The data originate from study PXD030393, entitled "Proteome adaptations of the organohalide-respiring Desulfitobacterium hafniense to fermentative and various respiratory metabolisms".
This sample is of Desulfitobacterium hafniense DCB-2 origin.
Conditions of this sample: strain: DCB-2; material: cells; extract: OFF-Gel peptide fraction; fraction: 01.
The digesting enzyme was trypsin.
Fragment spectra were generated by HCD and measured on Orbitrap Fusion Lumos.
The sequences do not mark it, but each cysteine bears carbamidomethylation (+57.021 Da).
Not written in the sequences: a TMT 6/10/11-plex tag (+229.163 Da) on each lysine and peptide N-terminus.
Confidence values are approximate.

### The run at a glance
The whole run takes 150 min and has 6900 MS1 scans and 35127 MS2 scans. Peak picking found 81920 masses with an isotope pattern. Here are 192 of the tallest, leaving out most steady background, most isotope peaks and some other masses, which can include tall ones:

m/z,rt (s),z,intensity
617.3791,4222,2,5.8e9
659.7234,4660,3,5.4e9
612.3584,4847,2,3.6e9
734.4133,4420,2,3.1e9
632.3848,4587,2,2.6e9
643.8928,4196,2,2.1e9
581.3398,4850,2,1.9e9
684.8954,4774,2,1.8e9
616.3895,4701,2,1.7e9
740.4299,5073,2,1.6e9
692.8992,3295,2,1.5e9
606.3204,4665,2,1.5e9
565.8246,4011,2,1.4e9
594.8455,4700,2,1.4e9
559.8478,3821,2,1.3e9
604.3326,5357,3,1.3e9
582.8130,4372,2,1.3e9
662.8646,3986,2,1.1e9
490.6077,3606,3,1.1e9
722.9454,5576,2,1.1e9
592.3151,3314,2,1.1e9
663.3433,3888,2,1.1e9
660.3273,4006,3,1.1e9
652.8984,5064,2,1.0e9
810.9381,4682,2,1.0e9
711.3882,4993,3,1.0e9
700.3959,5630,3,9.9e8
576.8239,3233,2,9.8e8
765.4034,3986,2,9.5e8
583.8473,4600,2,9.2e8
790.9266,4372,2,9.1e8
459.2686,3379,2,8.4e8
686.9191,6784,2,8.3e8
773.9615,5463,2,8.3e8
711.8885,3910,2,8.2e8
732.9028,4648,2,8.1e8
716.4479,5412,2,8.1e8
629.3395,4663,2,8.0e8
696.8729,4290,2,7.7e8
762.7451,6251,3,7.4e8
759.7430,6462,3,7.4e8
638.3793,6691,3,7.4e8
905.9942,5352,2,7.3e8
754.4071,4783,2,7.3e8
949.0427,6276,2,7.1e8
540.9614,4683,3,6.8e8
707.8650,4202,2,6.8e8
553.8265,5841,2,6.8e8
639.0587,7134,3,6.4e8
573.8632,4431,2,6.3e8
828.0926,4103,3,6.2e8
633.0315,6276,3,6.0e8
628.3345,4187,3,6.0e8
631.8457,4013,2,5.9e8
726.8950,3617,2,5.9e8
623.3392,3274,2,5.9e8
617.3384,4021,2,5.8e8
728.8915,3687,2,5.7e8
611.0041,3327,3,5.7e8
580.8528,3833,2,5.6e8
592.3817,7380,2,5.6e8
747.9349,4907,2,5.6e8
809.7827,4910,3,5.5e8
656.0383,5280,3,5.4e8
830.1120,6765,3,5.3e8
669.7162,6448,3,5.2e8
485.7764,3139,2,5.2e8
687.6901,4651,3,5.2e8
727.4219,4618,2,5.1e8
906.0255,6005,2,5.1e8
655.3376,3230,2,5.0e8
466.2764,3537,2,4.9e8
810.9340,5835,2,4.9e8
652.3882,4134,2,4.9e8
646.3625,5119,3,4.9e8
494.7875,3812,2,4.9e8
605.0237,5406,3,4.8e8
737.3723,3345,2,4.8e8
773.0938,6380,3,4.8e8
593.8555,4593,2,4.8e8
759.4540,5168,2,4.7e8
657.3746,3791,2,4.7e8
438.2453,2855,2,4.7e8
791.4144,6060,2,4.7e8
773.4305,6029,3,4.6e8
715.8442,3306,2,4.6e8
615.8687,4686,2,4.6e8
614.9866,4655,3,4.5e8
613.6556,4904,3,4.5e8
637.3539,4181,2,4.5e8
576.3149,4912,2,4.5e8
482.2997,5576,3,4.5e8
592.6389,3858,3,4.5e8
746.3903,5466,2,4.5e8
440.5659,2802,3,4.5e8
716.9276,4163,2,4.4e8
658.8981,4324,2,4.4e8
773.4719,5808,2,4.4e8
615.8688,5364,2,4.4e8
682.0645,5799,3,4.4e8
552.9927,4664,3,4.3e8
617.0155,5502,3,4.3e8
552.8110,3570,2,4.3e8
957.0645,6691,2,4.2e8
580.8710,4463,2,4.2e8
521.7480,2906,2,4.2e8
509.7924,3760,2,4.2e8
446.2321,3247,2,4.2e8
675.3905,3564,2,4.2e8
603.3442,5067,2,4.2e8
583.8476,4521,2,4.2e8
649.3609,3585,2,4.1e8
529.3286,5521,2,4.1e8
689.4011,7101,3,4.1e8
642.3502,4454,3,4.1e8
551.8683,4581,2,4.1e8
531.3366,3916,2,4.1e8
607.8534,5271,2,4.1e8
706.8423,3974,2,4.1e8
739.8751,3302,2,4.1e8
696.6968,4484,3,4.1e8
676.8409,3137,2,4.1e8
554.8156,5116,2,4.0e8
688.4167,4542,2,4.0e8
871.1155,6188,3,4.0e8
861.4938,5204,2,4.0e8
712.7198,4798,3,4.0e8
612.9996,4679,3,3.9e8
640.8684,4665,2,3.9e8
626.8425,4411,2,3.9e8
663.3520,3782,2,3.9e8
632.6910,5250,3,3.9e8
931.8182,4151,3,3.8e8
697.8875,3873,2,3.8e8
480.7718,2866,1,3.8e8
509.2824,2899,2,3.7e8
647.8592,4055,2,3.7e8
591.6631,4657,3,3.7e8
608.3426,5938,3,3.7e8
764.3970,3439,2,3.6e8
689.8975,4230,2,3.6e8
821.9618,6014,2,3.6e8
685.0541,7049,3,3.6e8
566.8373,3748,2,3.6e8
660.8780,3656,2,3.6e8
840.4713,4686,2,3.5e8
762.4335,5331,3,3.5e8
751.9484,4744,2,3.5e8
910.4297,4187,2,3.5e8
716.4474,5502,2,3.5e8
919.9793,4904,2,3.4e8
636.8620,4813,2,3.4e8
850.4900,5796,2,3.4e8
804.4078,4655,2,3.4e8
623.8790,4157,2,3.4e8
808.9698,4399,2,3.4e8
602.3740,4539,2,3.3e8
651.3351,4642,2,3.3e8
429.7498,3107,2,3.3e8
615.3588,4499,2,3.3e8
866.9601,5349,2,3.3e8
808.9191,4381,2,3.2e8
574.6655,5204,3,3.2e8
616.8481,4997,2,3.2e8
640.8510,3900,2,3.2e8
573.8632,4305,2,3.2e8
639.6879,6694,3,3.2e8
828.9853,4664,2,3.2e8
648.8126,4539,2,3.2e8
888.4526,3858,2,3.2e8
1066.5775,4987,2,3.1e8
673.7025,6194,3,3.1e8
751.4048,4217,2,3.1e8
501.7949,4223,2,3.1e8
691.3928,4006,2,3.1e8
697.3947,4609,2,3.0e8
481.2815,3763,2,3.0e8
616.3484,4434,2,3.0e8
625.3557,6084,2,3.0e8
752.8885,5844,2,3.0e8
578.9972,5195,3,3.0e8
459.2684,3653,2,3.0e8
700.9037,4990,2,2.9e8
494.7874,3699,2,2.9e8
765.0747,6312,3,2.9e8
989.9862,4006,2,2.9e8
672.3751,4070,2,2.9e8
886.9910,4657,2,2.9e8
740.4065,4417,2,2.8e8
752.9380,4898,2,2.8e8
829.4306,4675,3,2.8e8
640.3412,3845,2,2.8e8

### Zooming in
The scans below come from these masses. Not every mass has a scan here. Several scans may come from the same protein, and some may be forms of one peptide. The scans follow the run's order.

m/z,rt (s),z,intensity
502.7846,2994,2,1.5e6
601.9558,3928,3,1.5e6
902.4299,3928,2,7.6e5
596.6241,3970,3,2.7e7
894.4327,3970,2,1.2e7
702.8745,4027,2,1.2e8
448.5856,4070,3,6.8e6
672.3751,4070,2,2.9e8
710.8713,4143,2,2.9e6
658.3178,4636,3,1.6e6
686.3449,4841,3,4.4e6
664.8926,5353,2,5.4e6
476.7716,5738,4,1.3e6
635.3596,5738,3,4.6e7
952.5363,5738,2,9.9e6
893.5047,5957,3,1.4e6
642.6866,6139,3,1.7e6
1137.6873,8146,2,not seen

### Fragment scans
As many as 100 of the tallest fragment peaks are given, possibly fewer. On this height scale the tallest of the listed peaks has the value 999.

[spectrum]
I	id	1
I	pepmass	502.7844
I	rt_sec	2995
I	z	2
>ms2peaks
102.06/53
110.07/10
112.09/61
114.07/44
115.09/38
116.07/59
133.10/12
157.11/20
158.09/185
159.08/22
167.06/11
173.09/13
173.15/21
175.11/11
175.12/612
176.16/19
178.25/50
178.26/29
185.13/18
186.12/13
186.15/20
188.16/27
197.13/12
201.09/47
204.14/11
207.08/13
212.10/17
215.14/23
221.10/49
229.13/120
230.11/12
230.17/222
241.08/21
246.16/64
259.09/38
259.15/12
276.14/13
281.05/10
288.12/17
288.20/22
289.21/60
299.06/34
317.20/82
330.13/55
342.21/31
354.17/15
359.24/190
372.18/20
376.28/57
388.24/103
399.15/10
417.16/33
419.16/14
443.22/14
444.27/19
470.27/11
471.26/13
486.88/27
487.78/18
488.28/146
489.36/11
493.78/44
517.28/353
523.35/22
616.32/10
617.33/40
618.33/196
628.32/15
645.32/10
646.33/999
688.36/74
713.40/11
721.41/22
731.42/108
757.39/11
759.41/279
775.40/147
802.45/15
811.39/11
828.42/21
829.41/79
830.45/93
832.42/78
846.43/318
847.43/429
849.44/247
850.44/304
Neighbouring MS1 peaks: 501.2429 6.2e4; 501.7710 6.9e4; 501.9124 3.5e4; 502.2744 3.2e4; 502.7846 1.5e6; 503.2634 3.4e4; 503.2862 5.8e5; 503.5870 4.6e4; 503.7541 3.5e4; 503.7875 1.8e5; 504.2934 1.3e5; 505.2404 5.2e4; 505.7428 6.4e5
Putative IDs:
1. SAEEIAR | secure, 99%
Identified fragments: y1 175.12; y2 246.16; y3 359.24; y4 488.28; y5 617.33; y6 688.36; b1 317.20; b2 388.24; b3 517.28; b4 646.33; b5 759.41; b6 830.45; y1-H2O 157.11; y1-NH3 158.09; y2-NH3 229.13; y3-NH3 342.21; y4-H2O 470.27; y4-NH3 471.26; b4-H2O 628.32; a1 289.21; a4 618.33; a5 731.42; a6 802.45; p-H2O++ 493.78; int(AE-CO) 173.09; int(IA) 185.13; int(AE) 201.09; int(EE-H2O) 241.08; int(EE) 259.09; int(AEE) 330.13; int(EEI-H2O) 354.17; int(EEI) 372.18; int(AEEI) 443.22; Imm-E 102.06; Imm-R-NH3 112.09; intact tag 230.17

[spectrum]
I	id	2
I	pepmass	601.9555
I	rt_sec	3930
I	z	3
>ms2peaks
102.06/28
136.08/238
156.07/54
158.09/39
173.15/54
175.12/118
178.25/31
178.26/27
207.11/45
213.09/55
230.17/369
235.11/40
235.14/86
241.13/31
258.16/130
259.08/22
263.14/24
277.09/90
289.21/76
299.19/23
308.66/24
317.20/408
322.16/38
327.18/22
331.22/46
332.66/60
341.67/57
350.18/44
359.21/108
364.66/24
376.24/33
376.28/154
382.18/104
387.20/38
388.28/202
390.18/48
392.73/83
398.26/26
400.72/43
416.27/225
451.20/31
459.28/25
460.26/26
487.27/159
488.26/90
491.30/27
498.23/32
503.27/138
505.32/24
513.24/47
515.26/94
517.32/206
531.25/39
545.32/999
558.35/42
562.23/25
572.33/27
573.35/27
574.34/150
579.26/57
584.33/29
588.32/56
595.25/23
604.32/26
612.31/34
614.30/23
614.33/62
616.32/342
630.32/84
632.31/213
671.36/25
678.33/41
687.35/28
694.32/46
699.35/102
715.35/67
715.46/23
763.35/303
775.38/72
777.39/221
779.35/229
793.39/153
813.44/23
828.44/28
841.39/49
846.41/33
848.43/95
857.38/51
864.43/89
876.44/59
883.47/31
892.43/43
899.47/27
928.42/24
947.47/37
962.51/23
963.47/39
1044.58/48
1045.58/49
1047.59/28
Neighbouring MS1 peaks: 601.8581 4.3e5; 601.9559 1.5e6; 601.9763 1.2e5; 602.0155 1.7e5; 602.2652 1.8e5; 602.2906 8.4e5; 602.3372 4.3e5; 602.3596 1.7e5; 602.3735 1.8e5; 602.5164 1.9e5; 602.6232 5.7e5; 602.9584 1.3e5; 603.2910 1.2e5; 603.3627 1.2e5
Putative IDs:
1. EQEM(diox)IAYVQEM(ox)R | probable, 90%
Identified fragments: y1 175.12; y2 322.16; y3 451.20; y4 579.26; y5 678.33; y6 841.39; b1 359.21; b2 487.27; b3 616.32; b4 779.35; b5 892.43; b6 963.47; y1-NH3 158.09; y2-CH4SO 258.16; y3-CH4SO 387.20; y4-CH4SO 515.26; y4-NH3 562.23; y5-CH4SO 614.33; y6-CH4SO 777.39; y7-CH4SO 848.43; a1 331.22; a2 459.28; a3 588.32; Imm-E 102.06; Imm-Y 136.08; intact tag 230.17

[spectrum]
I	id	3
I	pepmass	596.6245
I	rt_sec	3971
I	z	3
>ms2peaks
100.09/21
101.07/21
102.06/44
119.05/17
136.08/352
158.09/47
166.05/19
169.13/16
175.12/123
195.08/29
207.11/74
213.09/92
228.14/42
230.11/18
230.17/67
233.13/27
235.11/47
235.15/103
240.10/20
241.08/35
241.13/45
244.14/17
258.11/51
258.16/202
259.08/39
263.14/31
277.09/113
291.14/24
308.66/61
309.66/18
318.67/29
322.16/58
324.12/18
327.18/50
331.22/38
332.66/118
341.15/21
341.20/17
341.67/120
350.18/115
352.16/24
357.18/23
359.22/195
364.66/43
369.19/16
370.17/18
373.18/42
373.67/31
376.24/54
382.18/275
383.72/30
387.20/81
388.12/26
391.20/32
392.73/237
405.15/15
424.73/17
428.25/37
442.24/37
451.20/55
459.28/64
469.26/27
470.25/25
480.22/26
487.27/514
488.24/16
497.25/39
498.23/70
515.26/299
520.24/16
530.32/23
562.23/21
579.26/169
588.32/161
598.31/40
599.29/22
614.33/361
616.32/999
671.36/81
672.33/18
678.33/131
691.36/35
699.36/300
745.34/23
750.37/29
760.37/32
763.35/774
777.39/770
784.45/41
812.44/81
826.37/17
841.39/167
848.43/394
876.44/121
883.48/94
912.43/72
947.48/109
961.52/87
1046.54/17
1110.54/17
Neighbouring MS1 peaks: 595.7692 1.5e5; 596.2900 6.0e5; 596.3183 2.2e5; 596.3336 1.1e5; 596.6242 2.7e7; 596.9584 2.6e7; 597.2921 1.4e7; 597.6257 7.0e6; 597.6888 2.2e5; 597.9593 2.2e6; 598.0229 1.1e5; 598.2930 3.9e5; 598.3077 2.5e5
Against scan 2, the neutral mass is about 15.99 Da lighter. The peaks in common include scan 2's b2, b3, y1, y2, y3, y4, y5 and y6. Moved by the same mass: scan 2's b4 to 763.35, b5 to 876.44, b6 to 947.48.
Putative IDs:
1. EQEM(ox)IAYVQEM(ox)R | secure, 99%
Identified fragments: y1 175.12; y2 322.16; y3 451.20; y4 579.26; y5 678.33; y6 841.39; y7 912.43; b1 359.22; b2 487.27; b3 616.32; b4 763.35; b5 876.44; b6 947.48; b7 1110.54; y1-NH3 158.09; y2-CH4SO 258.16; y3-CH4SO 387.20; y4-CH4SO 515.26; y4-NH3 562.23; y5-CH4SO 614.33; y6-CH4SO 777.39; y7-CH4SO 848.43; y8-CH4SO 961.52; b2-H2O 469.26; b2-NH3 470.25; b3-H2O 598.31; b3-NH3 599.29; b4-CH4SO 699.36; b4-H2O 745.34; b5-CH4SO 812.44; b6-CH4SO 883.48; b7-CH4SO 1046.54; a1 331.22; a2 459.28; a3 588.32; int(AY-CO) 207.11; int(VQ) 228.14; int(QE-CO) 230.11; int(AY) 235.11; int(YV-CO) 235.15; int(QE-H2O) 240.10; int(QE) 258.11; int(EM(ox)-H2O) 259.08; int(YV) 263.14; int(EM(ox)) 277.09; int(VQE) 357.18; int(YVQ) 391.20; int(QEM(ox)) 405.15; int(YVQE) 520.24; Imm-Q 101.07; Imm-E 102.06; Imm-Y 136.08; intact tag 230.17

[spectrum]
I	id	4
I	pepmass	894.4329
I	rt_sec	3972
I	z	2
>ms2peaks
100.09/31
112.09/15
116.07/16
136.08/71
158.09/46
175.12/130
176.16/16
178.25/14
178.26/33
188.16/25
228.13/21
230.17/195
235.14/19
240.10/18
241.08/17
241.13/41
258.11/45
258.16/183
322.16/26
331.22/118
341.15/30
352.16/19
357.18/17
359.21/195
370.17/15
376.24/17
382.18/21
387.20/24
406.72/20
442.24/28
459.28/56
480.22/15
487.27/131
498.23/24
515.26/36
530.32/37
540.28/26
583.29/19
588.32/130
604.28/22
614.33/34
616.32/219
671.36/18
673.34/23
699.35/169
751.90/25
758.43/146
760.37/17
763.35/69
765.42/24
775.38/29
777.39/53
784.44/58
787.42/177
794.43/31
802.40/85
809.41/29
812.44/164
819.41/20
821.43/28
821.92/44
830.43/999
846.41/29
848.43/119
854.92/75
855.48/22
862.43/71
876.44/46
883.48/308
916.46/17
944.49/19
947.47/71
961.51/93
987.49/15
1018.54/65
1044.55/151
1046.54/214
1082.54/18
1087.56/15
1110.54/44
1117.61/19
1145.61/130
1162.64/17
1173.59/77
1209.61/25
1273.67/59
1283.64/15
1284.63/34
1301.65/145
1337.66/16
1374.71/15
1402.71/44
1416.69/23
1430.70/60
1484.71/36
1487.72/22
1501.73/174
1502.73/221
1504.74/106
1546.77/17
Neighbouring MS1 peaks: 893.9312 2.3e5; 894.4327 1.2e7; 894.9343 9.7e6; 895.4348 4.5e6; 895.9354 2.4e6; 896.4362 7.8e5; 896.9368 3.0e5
Same neutral mass as scan 3, at another charge and at about the same time. Recurring here: scan 3's b2, b3, b4, b5, b6, b7, y1 and y2.
Putative IDs:
1. EQEM(ox)IAYVQEM(ox)R | secure, 99%
Identified fragments: y1 175.12; y2 322.16; b1 359.21; b2 487.27; b3 616.32; b4 763.35; b5 876.44; b6 947.47; b7 1110.54; b8 1209.61; b9 1337.66; y1-NH3 158.09; y2-CH4SO 258.16; y3-CH4SO 387.20; y4-CH4SO 515.26; y5-CH4SO 614.33; y6-CH4SO 777.39; y7-CH4SO 848.43; y8-CH4SO 961.51; b4-CH4SO 699.35; b5-CH4SO 812.44; b6-CH4SO 883.48; b7-CH4SO 1046.54; b8-CH4SO 1145.61; b9-CH4SO 1273.67; b10-CH4SO 1402.71; a1 331.22; a2 459.28; a3 588.32; a7 1082.54; p-CH4SO++ 862.43; Imm-R-NH3 112.09; Imm-Y 136.08; intact tag 230.17

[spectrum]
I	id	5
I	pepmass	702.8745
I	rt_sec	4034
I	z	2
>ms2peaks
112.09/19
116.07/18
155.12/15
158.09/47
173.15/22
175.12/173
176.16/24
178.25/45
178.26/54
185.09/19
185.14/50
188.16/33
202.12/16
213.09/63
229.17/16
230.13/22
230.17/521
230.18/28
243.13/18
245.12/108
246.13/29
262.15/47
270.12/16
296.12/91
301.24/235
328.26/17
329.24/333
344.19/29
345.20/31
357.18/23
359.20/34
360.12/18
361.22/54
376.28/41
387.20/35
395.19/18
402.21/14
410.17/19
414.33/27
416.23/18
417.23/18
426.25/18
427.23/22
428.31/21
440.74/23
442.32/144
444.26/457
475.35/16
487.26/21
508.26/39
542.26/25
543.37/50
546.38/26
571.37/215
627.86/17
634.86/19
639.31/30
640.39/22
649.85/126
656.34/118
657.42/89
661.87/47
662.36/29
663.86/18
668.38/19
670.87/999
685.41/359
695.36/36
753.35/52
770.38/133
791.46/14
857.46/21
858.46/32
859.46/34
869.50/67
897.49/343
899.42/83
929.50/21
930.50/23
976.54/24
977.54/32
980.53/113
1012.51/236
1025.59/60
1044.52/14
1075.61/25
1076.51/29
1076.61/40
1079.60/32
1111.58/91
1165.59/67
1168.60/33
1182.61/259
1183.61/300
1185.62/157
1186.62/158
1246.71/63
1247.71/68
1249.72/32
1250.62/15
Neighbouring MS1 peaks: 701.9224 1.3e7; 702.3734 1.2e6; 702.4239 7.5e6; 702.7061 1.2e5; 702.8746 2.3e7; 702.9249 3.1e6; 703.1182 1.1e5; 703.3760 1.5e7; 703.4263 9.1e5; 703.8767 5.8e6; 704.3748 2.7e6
Putative IDs:
1. VLENPDM(ox)VSR | secure, 99%
Identified fragments: y1 175.12; y2 262.15; y3 361.22; y4 508.26; y9 1076.51; b1 329.24; b2 442.32; b3 571.37; b4 685.41; b6 897.49; b7 1044.52; y1-NH3 158.09; y2-NH3 245.12; y3-NH3 344.19; y4-CH4SO 444.26; y6-CH4SO 656.34; y7-CH4SO 770.38; y8-CH4SO 899.42; y9-CH4SO 1012.51; b4-NH3 668.38; b7-CH4SO 980.53; b8-CH4SO 1079.60; a1 301.24; a2 414.33; a3 543.37; a4 657.42; a6 869.50; p-CH4SO++ 670.87; int(LEN) 357.18; int(PDM(ox)) 360.12; Imm-R-NH3 112.09; intact tag 230.17

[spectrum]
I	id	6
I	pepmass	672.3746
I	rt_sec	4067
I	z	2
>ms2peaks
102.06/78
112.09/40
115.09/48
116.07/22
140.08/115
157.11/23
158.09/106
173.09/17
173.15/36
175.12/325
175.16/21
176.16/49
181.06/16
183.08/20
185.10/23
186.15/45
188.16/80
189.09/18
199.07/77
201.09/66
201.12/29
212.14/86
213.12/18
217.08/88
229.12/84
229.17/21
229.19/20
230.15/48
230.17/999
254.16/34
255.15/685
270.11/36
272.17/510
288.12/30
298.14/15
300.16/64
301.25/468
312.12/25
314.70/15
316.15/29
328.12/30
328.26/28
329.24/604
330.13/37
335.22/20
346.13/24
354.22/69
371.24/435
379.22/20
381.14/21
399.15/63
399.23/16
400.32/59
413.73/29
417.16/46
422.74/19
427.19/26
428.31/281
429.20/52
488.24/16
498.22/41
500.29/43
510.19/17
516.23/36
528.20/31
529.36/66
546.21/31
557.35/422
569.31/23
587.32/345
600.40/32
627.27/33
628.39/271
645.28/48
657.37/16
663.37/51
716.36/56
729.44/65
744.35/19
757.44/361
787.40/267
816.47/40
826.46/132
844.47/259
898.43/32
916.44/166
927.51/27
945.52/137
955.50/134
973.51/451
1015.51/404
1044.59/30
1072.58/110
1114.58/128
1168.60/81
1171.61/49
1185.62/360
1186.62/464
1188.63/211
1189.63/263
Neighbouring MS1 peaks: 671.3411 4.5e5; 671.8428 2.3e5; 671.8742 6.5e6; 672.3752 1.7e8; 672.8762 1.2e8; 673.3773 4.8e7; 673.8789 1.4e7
Putative IDs:
1. VVEAESEVPR | secure, 99%
Identified fragments: y1 175.12; y2 272.17; y3 371.24; y4 500.29; y5 587.32; y6 716.36; y7 787.40; y8 916.44; y9 1015.51; b1 329.24; b2 428.31; b3 557.35; b4 628.39; b5 757.44; b6 844.47; b7 973.51; b8 1072.58; y1-H2O 157.11; y1-NH3 158.09; y2-H2O 254.16; y2-NH3 255.15; y3-NH3 354.22; y5-H2O 569.31; y8-H2O 898.43; b6-H2O 826.46; b7-H2O 955.50; a1 301.25; a2 400.32; a3 529.36; a4 600.40; a5 729.44; a6 816.47; a7 945.52; a8 1044.59; p-H2O++ 663.37; int(EA-CO) 173.09; int(EA-H2O) 183.08; int(ES-CO) 189.09; int(ES-H2O) 199.07; int(EA) 201.09; int(VE-CO) 201.12; int(ES) 217.08; int(VE) 229.12; int(AES-H2O) 270.11; int(AES) 288.12; int(SEV-H2O) 298.14; int(VEA) 300.16; int(EAE-H2O) 312.12; int(SEV) 316.15; int(ESE-H2O) 328.12; int(EAE) 330.13; int(ESE) 346.13; int(EAES) 417.16; int(VEAE) 429.20; Imm-E 102.06; Imm-R-NH3 112.09; intact tag 230.17

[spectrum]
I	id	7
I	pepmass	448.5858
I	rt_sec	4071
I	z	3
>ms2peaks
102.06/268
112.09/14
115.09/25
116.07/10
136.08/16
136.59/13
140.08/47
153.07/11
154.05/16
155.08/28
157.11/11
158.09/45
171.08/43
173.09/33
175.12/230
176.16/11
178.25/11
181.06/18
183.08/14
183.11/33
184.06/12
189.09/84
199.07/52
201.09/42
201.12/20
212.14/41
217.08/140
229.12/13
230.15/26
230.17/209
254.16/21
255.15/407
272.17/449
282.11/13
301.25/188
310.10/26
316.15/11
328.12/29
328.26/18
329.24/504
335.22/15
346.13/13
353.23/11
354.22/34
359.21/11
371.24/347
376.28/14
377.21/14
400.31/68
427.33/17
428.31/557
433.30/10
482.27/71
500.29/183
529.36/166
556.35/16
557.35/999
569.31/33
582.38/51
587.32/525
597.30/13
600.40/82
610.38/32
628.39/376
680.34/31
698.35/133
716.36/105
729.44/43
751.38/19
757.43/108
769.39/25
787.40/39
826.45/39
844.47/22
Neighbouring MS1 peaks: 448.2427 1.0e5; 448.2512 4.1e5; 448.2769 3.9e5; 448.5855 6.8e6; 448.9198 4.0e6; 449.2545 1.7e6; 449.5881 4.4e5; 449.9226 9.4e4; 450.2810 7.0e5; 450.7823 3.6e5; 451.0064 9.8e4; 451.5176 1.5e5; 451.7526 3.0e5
The same neutral mass as scan 6, at another charge and at about the same time. The peaks in common include that scan's b6, y1, y2, y3, y4, y5, y6 and y7.
Putative IDs:
1. VVEAESEVPR | secure, 99%
Identified fragments: y1 175.12; y2 272.17; y2++ 136.59; y3 371.24; y4 500.29; y5 587.32; y6 716.36; y7 787.40; b1 329.24; b2 428.31; b3 557.35; b4 628.39; b5 757.43; b6 844.47; y1-H2O 157.11; y1-NH3 158.09; y2-H2O 254.16; y2-NH3 255.15; y3-H2O 353.23; y3-NH3 354.22; y4-H2O 482.27; y5-H2O 569.31; y6-H2O 698.35; y7-H2O 769.39; b4-H2O 610.38; b6-H2O 826.45; a1 301.25; a2 400.31; a3 529.36; a4 600.40; a5 729.44; int(EA-CO) 173.09; int(EA-H2O) 183.08; int(ES-CO) 189.09; int(ES-H2O) 199.07; int(EA) 201.09; int(VE-CO) 201.12; int(ES) 217.08; int(VE) 229.12; int(SEV) 316.15; int(ESE-H2O) 328.12; int(ESE) 346.13; Imm-E 102.06; Imm-R-NH3 112.09; intact tag 230.17

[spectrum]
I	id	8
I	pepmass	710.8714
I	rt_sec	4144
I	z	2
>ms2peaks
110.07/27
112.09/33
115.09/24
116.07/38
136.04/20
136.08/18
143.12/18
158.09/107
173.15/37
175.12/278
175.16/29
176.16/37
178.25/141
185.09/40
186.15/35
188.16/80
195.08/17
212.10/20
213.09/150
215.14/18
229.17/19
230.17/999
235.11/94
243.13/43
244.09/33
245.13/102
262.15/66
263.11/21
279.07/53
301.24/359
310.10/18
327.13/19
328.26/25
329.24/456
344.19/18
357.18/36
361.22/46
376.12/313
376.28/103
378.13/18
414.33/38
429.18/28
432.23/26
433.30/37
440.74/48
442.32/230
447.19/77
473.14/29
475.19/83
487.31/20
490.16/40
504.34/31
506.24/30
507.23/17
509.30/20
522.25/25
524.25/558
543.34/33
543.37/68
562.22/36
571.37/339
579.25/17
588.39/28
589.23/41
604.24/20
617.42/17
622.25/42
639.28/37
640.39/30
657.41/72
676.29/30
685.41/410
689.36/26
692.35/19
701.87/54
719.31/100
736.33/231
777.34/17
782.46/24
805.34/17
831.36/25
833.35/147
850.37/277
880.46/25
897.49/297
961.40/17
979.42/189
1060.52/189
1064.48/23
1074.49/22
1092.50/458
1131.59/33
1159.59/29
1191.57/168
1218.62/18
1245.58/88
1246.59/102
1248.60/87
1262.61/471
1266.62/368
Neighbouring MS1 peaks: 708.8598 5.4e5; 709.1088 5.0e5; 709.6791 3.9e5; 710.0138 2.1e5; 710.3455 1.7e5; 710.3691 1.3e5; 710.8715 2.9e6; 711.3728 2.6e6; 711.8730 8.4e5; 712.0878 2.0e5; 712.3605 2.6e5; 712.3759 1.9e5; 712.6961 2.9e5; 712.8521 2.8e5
Compared with scan 5, the neutral mass is about 15.99 Da heavier. The peaks in common include scan 5's b1, b2, b3, b4, b6, y1, y2 and y3. Shifted by that mass: that scan's b7 to 1060.52, y4 to 524.25, y9 to 1092.50.
Putative IDs:
1. VLENPDM(diox)VSR | probable, 90%
Identified fragments: y1 175.12; y2 262.15; y3 361.22; y4 524.25; y5 639.28; y6 736.33; y7 850.37; y8 979.42; y9 1092.50; b1 329.24; b2 442.32; b3 571.37; b4 685.41; b5 782.46; b6 897.49; b7 1060.52; b8 1159.59; y1-NH3 158.09; y2-NH3 245.13; y3-NH3 344.19; y4-H2O 506.24; y4-NH3 507.23; y5-NH3 622.25; y6-NH3 719.31; y7-NH3 833.35; y8-H2O 961.40; y9-H2O 1074.49; b6-NH3 880.46; a1 301.24; a2 414.33; a3 543.37; a4 657.41; a8 1131.59; p-H2O++ 701.87; int(PD-CO) 185.09; int(NP) 212.10; int(PD) 213.09; int(LE-CO) 215.14; int(M(diox)V-CO) 235.11; int(LE) 243.13; int(EN) 244.09; int(M(diox)V) 263.11; int(DM(diox)) 279.07; int(NPD) 327.13; int(LEN) 357.18; int(PDM(diox)) 376.12; int(DM(diox)V) 378.13; int(PDM(diox)V) 475.19; int(NPDM(diox)) 490.16; int(PDM(diox)VS) 562.22; Imm-R-NH3 112.09; intact tag 230.17

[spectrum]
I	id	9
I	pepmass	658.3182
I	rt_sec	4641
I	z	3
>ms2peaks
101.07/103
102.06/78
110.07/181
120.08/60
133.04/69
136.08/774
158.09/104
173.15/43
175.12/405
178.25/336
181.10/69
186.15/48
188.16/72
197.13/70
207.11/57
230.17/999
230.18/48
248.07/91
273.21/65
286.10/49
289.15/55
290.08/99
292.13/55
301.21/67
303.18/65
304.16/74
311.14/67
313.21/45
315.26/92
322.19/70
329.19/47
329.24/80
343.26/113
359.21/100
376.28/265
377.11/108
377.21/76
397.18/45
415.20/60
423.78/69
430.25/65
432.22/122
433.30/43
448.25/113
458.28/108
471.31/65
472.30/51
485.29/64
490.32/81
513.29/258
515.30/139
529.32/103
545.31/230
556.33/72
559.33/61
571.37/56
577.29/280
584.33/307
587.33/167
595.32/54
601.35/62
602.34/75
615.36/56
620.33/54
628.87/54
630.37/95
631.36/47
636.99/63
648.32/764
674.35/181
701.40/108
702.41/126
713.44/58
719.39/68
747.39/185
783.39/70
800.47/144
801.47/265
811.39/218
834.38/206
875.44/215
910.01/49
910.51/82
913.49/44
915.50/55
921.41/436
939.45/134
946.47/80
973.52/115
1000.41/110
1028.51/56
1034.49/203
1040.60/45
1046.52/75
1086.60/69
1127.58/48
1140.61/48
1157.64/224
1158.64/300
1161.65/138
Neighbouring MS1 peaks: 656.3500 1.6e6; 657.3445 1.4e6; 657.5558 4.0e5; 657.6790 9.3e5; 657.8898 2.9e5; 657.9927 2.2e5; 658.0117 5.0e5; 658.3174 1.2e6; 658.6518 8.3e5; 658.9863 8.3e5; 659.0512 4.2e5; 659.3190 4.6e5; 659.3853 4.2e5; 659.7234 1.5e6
Putative IDs:
1. M(ox)AEAYQLSCEIQER | secure, 99%
Identified fragments: y1 175.12; y2 304.16; y3 432.22; y4 545.31; y5 674.35; y6 834.38; y7 921.41; y8 1034.49; b1 377.21; b2 448.25; b3 577.29; b4 648.32; b5 811.39; b6 939.45; y1-NH3 158.09; y3-NH3 415.20; b3-CH4SO 513.29; b4-CH4SO 584.33; b5-CH4SO 747.39; b6-CH4SO 875.44; a4 620.33; a5 783.39; int(SCE) 377.11; Imm-Q 101.07; Imm-E 102.06; Imm-C(cam) 133.04; Imm-Y 136.08; intact tag 230.17

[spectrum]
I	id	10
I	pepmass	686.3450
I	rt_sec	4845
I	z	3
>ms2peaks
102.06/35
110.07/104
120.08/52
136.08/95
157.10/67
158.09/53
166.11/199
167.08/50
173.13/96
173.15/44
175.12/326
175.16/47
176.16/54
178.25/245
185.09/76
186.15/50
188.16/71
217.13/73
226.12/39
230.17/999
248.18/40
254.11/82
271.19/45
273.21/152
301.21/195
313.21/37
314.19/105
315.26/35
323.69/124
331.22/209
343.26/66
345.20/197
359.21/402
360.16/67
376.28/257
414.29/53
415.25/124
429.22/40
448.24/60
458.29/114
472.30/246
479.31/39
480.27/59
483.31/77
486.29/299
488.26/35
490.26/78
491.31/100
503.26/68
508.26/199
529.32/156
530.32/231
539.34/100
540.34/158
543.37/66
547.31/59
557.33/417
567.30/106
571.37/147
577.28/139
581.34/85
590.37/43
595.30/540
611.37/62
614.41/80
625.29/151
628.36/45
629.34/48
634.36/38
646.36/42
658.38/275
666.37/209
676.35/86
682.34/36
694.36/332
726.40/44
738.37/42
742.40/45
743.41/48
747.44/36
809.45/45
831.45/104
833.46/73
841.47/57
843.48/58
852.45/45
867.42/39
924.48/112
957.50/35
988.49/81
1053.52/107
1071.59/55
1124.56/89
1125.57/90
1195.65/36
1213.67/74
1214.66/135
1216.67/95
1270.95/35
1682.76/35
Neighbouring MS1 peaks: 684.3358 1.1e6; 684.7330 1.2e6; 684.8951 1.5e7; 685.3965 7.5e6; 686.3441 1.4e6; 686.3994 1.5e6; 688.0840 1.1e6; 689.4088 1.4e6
Putative IDs:
1. DYSVPSSSPFDSIDRR | secure, 98%
Identified fragments: y1 175.12; y2 331.22; y2++ 166.11; y5 646.36; y5++ 323.69; y8++ 503.26; y12++ 682.34; b1 345.20; b2 508.26; b3 595.30; b4 694.36; y1-NH3 158.09; y2-H2O 313.21; y2-NH3 314.19; y3-NH3 429.22; y5-H2O 628.36; y5-NH3 629.34; y8-NH3 988.49; b3-H2O 577.28; b4-H2O 676.35; a2 480.27; a3 567.30; a4 666.37; int(PFD) 360.16; Imm-F 120.08; Imm-Y 136.08; intact tag 230.17

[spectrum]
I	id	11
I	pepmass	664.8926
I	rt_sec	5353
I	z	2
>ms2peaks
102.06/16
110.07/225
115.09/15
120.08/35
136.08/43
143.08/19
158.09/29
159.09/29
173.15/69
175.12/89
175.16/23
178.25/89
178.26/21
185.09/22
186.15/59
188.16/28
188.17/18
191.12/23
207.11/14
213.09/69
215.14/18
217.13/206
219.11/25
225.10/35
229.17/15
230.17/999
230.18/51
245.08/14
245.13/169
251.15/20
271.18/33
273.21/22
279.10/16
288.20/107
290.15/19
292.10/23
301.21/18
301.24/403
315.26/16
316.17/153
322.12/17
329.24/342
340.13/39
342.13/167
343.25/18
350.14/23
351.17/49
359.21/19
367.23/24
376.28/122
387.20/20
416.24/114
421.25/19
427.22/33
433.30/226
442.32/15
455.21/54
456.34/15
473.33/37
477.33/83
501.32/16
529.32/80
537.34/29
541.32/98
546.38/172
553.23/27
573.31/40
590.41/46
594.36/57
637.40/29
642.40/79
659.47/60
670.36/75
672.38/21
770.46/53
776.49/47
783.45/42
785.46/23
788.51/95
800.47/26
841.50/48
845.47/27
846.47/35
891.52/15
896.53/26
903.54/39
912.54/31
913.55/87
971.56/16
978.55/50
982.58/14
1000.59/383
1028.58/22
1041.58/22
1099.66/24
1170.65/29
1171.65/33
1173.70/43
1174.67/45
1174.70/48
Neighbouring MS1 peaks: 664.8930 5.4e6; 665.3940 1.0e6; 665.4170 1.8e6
Putative IDs:
1. ADLIQAAELR | probable, 90%
Identified fragments: y1 175.12; y2 288.20; y7 800.47; y8 913.55; y9 1028.58; b1 301.21; b2 416.24; b3 529.32; b4 642.40; b5 770.46; b6 841.50; b7 912.54; b8 1041.58; y1-NH3 158.09; y2-NH3 271.18; y8-NH3 896.53; a1 273.21; a3 501.32; Imm-E 102.06; intact tag 230.17

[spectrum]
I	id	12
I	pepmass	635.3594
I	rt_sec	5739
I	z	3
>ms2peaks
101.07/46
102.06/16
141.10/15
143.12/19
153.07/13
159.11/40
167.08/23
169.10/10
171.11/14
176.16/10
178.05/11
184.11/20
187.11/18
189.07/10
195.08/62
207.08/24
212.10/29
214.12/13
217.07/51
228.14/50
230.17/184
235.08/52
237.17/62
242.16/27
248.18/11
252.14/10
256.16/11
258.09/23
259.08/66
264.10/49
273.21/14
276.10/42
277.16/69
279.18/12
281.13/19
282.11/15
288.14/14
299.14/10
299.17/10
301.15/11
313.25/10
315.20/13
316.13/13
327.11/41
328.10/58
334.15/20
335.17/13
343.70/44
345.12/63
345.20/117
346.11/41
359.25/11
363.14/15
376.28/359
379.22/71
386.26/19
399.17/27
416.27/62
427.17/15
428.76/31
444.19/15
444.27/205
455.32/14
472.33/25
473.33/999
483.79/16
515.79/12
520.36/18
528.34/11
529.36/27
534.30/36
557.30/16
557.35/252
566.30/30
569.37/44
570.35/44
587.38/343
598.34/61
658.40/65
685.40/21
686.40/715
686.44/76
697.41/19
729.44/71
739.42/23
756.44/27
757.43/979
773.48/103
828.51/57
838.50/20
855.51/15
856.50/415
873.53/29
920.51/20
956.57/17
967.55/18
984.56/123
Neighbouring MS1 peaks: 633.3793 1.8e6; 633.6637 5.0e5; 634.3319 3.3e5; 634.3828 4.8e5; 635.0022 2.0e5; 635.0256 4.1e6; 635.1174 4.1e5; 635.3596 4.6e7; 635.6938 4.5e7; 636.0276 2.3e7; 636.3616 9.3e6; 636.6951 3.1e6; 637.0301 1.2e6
Putative IDs:
1. DVLEAVQM(ox)SVNPK | secure, 99%
Identified fragments: y1 376.28; y2 473.33; y2++ 237.17; y3 587.38; y4 686.44; y5 773.48; y6 920.51; b1 345.20; b2 444.27; b3 557.35; b4 686.40; b5 757.43; b6 856.50; b7 984.56; y1-NH3 359.25; y2-H2O 455.32; y3-H2O 569.37; y3-NH3 570.35; y7-H2O++ 515.79; b5-H2O 739.42; b6-H2O 838.50; a2 416.27; a3 529.36; a4 658.40; a5 729.44; a6 828.51; a7 956.57; int(AV-CO) 143.12; int(SV-CO) 159.11; int(SV-H2O) 169.10; int(AV) 171.11; int(NP-CO) 184.11; int(SV) 187.11; int(M(ox)S-CO) 207.08; int(NP) 212.10; int(VN) 214.12; int(M(ox)S-H2O) 217.07; int(VQ) 228.14; int(M(ox)S) 235.08; int(QM(ox)) 276.10; int(AVQ) 299.17; int(SVN) 301.15; int(M(ox)SV-H2O) 316.13; int(M(ox)SV) 334.15; int(QM(ox)S-H2O) 345.12; int(QM(ox)S) 363.14; Imm-Q 101.07; Imm-E 102.06; intact tag 230.17

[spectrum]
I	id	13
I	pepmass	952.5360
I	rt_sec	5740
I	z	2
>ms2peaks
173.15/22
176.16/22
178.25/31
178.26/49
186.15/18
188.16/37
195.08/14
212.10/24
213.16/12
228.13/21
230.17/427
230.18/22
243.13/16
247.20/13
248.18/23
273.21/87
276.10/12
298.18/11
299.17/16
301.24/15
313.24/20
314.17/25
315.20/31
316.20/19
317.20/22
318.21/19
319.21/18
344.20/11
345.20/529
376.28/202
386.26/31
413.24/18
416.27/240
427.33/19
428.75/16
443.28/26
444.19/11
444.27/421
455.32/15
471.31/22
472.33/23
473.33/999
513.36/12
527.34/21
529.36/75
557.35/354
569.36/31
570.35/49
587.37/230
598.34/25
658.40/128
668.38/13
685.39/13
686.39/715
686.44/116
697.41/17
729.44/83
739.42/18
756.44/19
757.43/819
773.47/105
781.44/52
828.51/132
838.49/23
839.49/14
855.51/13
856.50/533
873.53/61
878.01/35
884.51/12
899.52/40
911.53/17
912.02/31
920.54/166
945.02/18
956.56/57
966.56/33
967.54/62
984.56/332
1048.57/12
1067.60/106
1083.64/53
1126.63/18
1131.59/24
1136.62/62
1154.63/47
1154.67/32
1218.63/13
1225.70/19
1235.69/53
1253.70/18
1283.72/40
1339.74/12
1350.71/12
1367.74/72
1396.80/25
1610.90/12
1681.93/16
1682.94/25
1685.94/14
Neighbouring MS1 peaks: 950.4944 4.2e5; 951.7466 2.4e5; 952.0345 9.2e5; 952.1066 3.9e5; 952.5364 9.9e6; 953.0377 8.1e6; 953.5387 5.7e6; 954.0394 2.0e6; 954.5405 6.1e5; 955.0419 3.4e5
The same neutral mass as scan 12, at another charge and at about the same time. Shared peaks include that scan's b5, b6, b7, y1, y2, y3, y4 and y5.
Putative IDs:
1. DVLEAVQM(ox)SVNPK | secure, 99%
Identified fragments: y1 376.28; y2 473.33; y3 587.37; y4 686.44; y5 773.47; y7 1048.57; b1 345.20; b2 444.27; b3 557.35; b4 686.39; b5 757.43; b6 856.50; b7 984.56; b8 1131.59; b9 1218.63; y2-H2O 455.32; y3-H2O 569.36; y3-NH3 570.35; y8-CH4SO 1083.64; y9-CH4SO 1154.67; y10-CH4SO 1283.72; y11-CH4SO 1396.80; b4-H2O 668.38; b5-H2O 739.42; b6-H2O 838.49; b7-H2O 966.56; b8-CH4SO 1067.60; b9-CH4SO 1154.63; b10-CH4SO 1253.70; b11-CH4SO 1367.74; a1 317.20; a2 416.27; a3 529.36; a4 658.40; a5 729.44; a6 828.51; a7 956.56; p-CH4SO++ 920.54; int(NP) 212.10; int(VL) 213.16; int(VQ) 228.13; int(LE) 243.13; int(QM(ox)) 276.10; int(AVQ) 299.17; int(LEA) 314.17; int(VLEA) 413.24; intact tag 230.17

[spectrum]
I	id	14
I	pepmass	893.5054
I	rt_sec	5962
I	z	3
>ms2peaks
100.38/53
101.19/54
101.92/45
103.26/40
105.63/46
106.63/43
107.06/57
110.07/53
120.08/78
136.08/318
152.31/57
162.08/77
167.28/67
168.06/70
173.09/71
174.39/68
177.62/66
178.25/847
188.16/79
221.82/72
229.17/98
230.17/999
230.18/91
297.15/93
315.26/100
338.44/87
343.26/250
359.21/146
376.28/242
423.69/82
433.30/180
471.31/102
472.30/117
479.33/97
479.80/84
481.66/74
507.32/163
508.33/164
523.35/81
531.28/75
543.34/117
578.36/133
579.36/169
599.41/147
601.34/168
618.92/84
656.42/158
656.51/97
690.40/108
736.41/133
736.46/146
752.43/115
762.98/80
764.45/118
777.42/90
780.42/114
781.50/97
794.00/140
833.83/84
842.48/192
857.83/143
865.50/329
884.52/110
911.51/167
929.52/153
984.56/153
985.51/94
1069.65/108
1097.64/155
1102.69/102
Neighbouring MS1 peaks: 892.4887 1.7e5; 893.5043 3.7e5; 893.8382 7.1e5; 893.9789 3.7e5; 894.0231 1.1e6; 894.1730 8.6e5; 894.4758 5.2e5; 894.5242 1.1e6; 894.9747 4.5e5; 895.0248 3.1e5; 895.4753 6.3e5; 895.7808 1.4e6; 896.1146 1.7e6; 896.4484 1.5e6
Putative IDs: no confident match

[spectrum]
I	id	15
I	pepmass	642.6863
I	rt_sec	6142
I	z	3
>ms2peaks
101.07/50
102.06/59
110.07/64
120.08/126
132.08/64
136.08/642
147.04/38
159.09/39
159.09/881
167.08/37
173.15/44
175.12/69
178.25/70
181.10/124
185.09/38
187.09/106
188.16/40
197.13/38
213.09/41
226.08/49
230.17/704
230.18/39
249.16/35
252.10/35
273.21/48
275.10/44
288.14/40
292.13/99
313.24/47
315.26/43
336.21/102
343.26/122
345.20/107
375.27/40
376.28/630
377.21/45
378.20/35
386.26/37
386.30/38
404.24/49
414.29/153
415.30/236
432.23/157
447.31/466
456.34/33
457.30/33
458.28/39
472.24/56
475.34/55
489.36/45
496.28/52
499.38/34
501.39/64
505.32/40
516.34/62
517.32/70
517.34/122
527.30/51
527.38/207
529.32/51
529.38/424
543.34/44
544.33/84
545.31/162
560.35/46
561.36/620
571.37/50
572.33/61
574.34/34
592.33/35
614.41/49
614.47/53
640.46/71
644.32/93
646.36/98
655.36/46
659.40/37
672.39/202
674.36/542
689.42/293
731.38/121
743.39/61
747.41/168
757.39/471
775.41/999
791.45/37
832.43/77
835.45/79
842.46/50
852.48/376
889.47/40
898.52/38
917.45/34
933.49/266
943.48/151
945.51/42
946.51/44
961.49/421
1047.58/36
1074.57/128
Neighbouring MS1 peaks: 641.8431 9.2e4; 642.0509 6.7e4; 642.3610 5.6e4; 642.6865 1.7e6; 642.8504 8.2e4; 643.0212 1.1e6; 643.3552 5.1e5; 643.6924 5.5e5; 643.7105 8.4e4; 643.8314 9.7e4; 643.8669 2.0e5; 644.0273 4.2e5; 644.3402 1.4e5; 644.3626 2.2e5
Putative IDs:
1. DSLETWIYQNAK | secure, 99%
Identified fragments: y1 376.28; y2 447.31; y3 561.36; y4 689.42; y5 852.48; b1 345.20; b2 432.23; b3 545.31; b4 674.36; b5 775.41; b6 961.49; b7 1074.57; y3-NH3 544.33; y4-NH3 672.39; y5-NH3 835.45; b3-H2O 527.30; b5-H2O 757.39; b6-H2O 943.48; a2 404.24; a3 517.32; a4 646.36; a5 747.41; a6 933.49; int(TW) 288.14; int(YQ) 292.13; Imm-Q 101.07; Imm-E 102.06; Imm-Y 136.08; Imm-W 159.09; intact tag 230.17

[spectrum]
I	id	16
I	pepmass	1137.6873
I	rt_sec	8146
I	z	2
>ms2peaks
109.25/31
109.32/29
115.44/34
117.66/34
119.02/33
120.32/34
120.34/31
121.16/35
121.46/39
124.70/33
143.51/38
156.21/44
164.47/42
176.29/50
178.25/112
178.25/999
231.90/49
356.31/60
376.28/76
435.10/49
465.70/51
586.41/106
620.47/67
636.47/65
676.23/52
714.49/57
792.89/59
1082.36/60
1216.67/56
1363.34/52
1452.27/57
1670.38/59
Putative IDs: no confident match

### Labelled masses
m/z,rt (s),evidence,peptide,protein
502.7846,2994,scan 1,SAEEIAR,Peptidase M24 (B8FXF9)
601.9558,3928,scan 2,EQEM(diox)IAYVQEM(ox)R,floA
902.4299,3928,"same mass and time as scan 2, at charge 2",EQEM(diox)IAYVQEM(ox)R,floA
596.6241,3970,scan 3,EQEM(ox)IAYVQEM(ox)R,floA
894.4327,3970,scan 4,EQEM(ox)IAYVQEM(ox)R,floA
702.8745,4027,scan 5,VLENPDM(ox)VSR,floA
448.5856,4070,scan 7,VVEAESEVPR,floA
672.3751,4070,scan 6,VVEAESEVPR,floA
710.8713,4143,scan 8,VLENPDM(diox)VSR,floA
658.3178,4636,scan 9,M(ox)AEAYQLSCEIQER,Peptidase M24 (B8FXF9)
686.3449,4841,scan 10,DYSVPSSSPFDSIDRR,Thoeris protein ThsB TIR-like domain-containing protein (B8FXQ5)
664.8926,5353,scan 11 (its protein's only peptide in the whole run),ADLIQAAELR,menC (rests on one peptide)
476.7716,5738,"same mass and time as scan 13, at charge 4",DVLEAVQM(ox)SVNPK,floA
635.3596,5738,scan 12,DVLEAVQM(ox)SVNPK,floA
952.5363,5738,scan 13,DVLEAVQM(ox)SVNPK,floA
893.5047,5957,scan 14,unknown,-
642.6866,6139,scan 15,DSLETWIYQNAK,Thoeris protein ThsB TIR-like domain-containing protein (B8FXQ5)
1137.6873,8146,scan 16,unknown,-

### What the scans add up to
- Scans 1 and 9: 2 peptides of Peptidase M24 (Dhaf_2855, B8FXF9). These scans cover residues 136-142 and 269-282 of its 394 residues.
- Scans 2, 3, 4, 5, 6, 7, 8, 12 and 13: 4 peptides of Flotillin-like protein FloA (floA, B8FYJ9). These scans cover residues 121-133, 195-204, 264-275 and 278-287 of its 333 residues.
- Scans 10 and 15: 2 peptides of Thoeris protein ThsB TIR-like domain-containing protein (Dhaf_4659, B8FXQ5). These scans cover residues 31-46 and 116-127 of its 128 residues.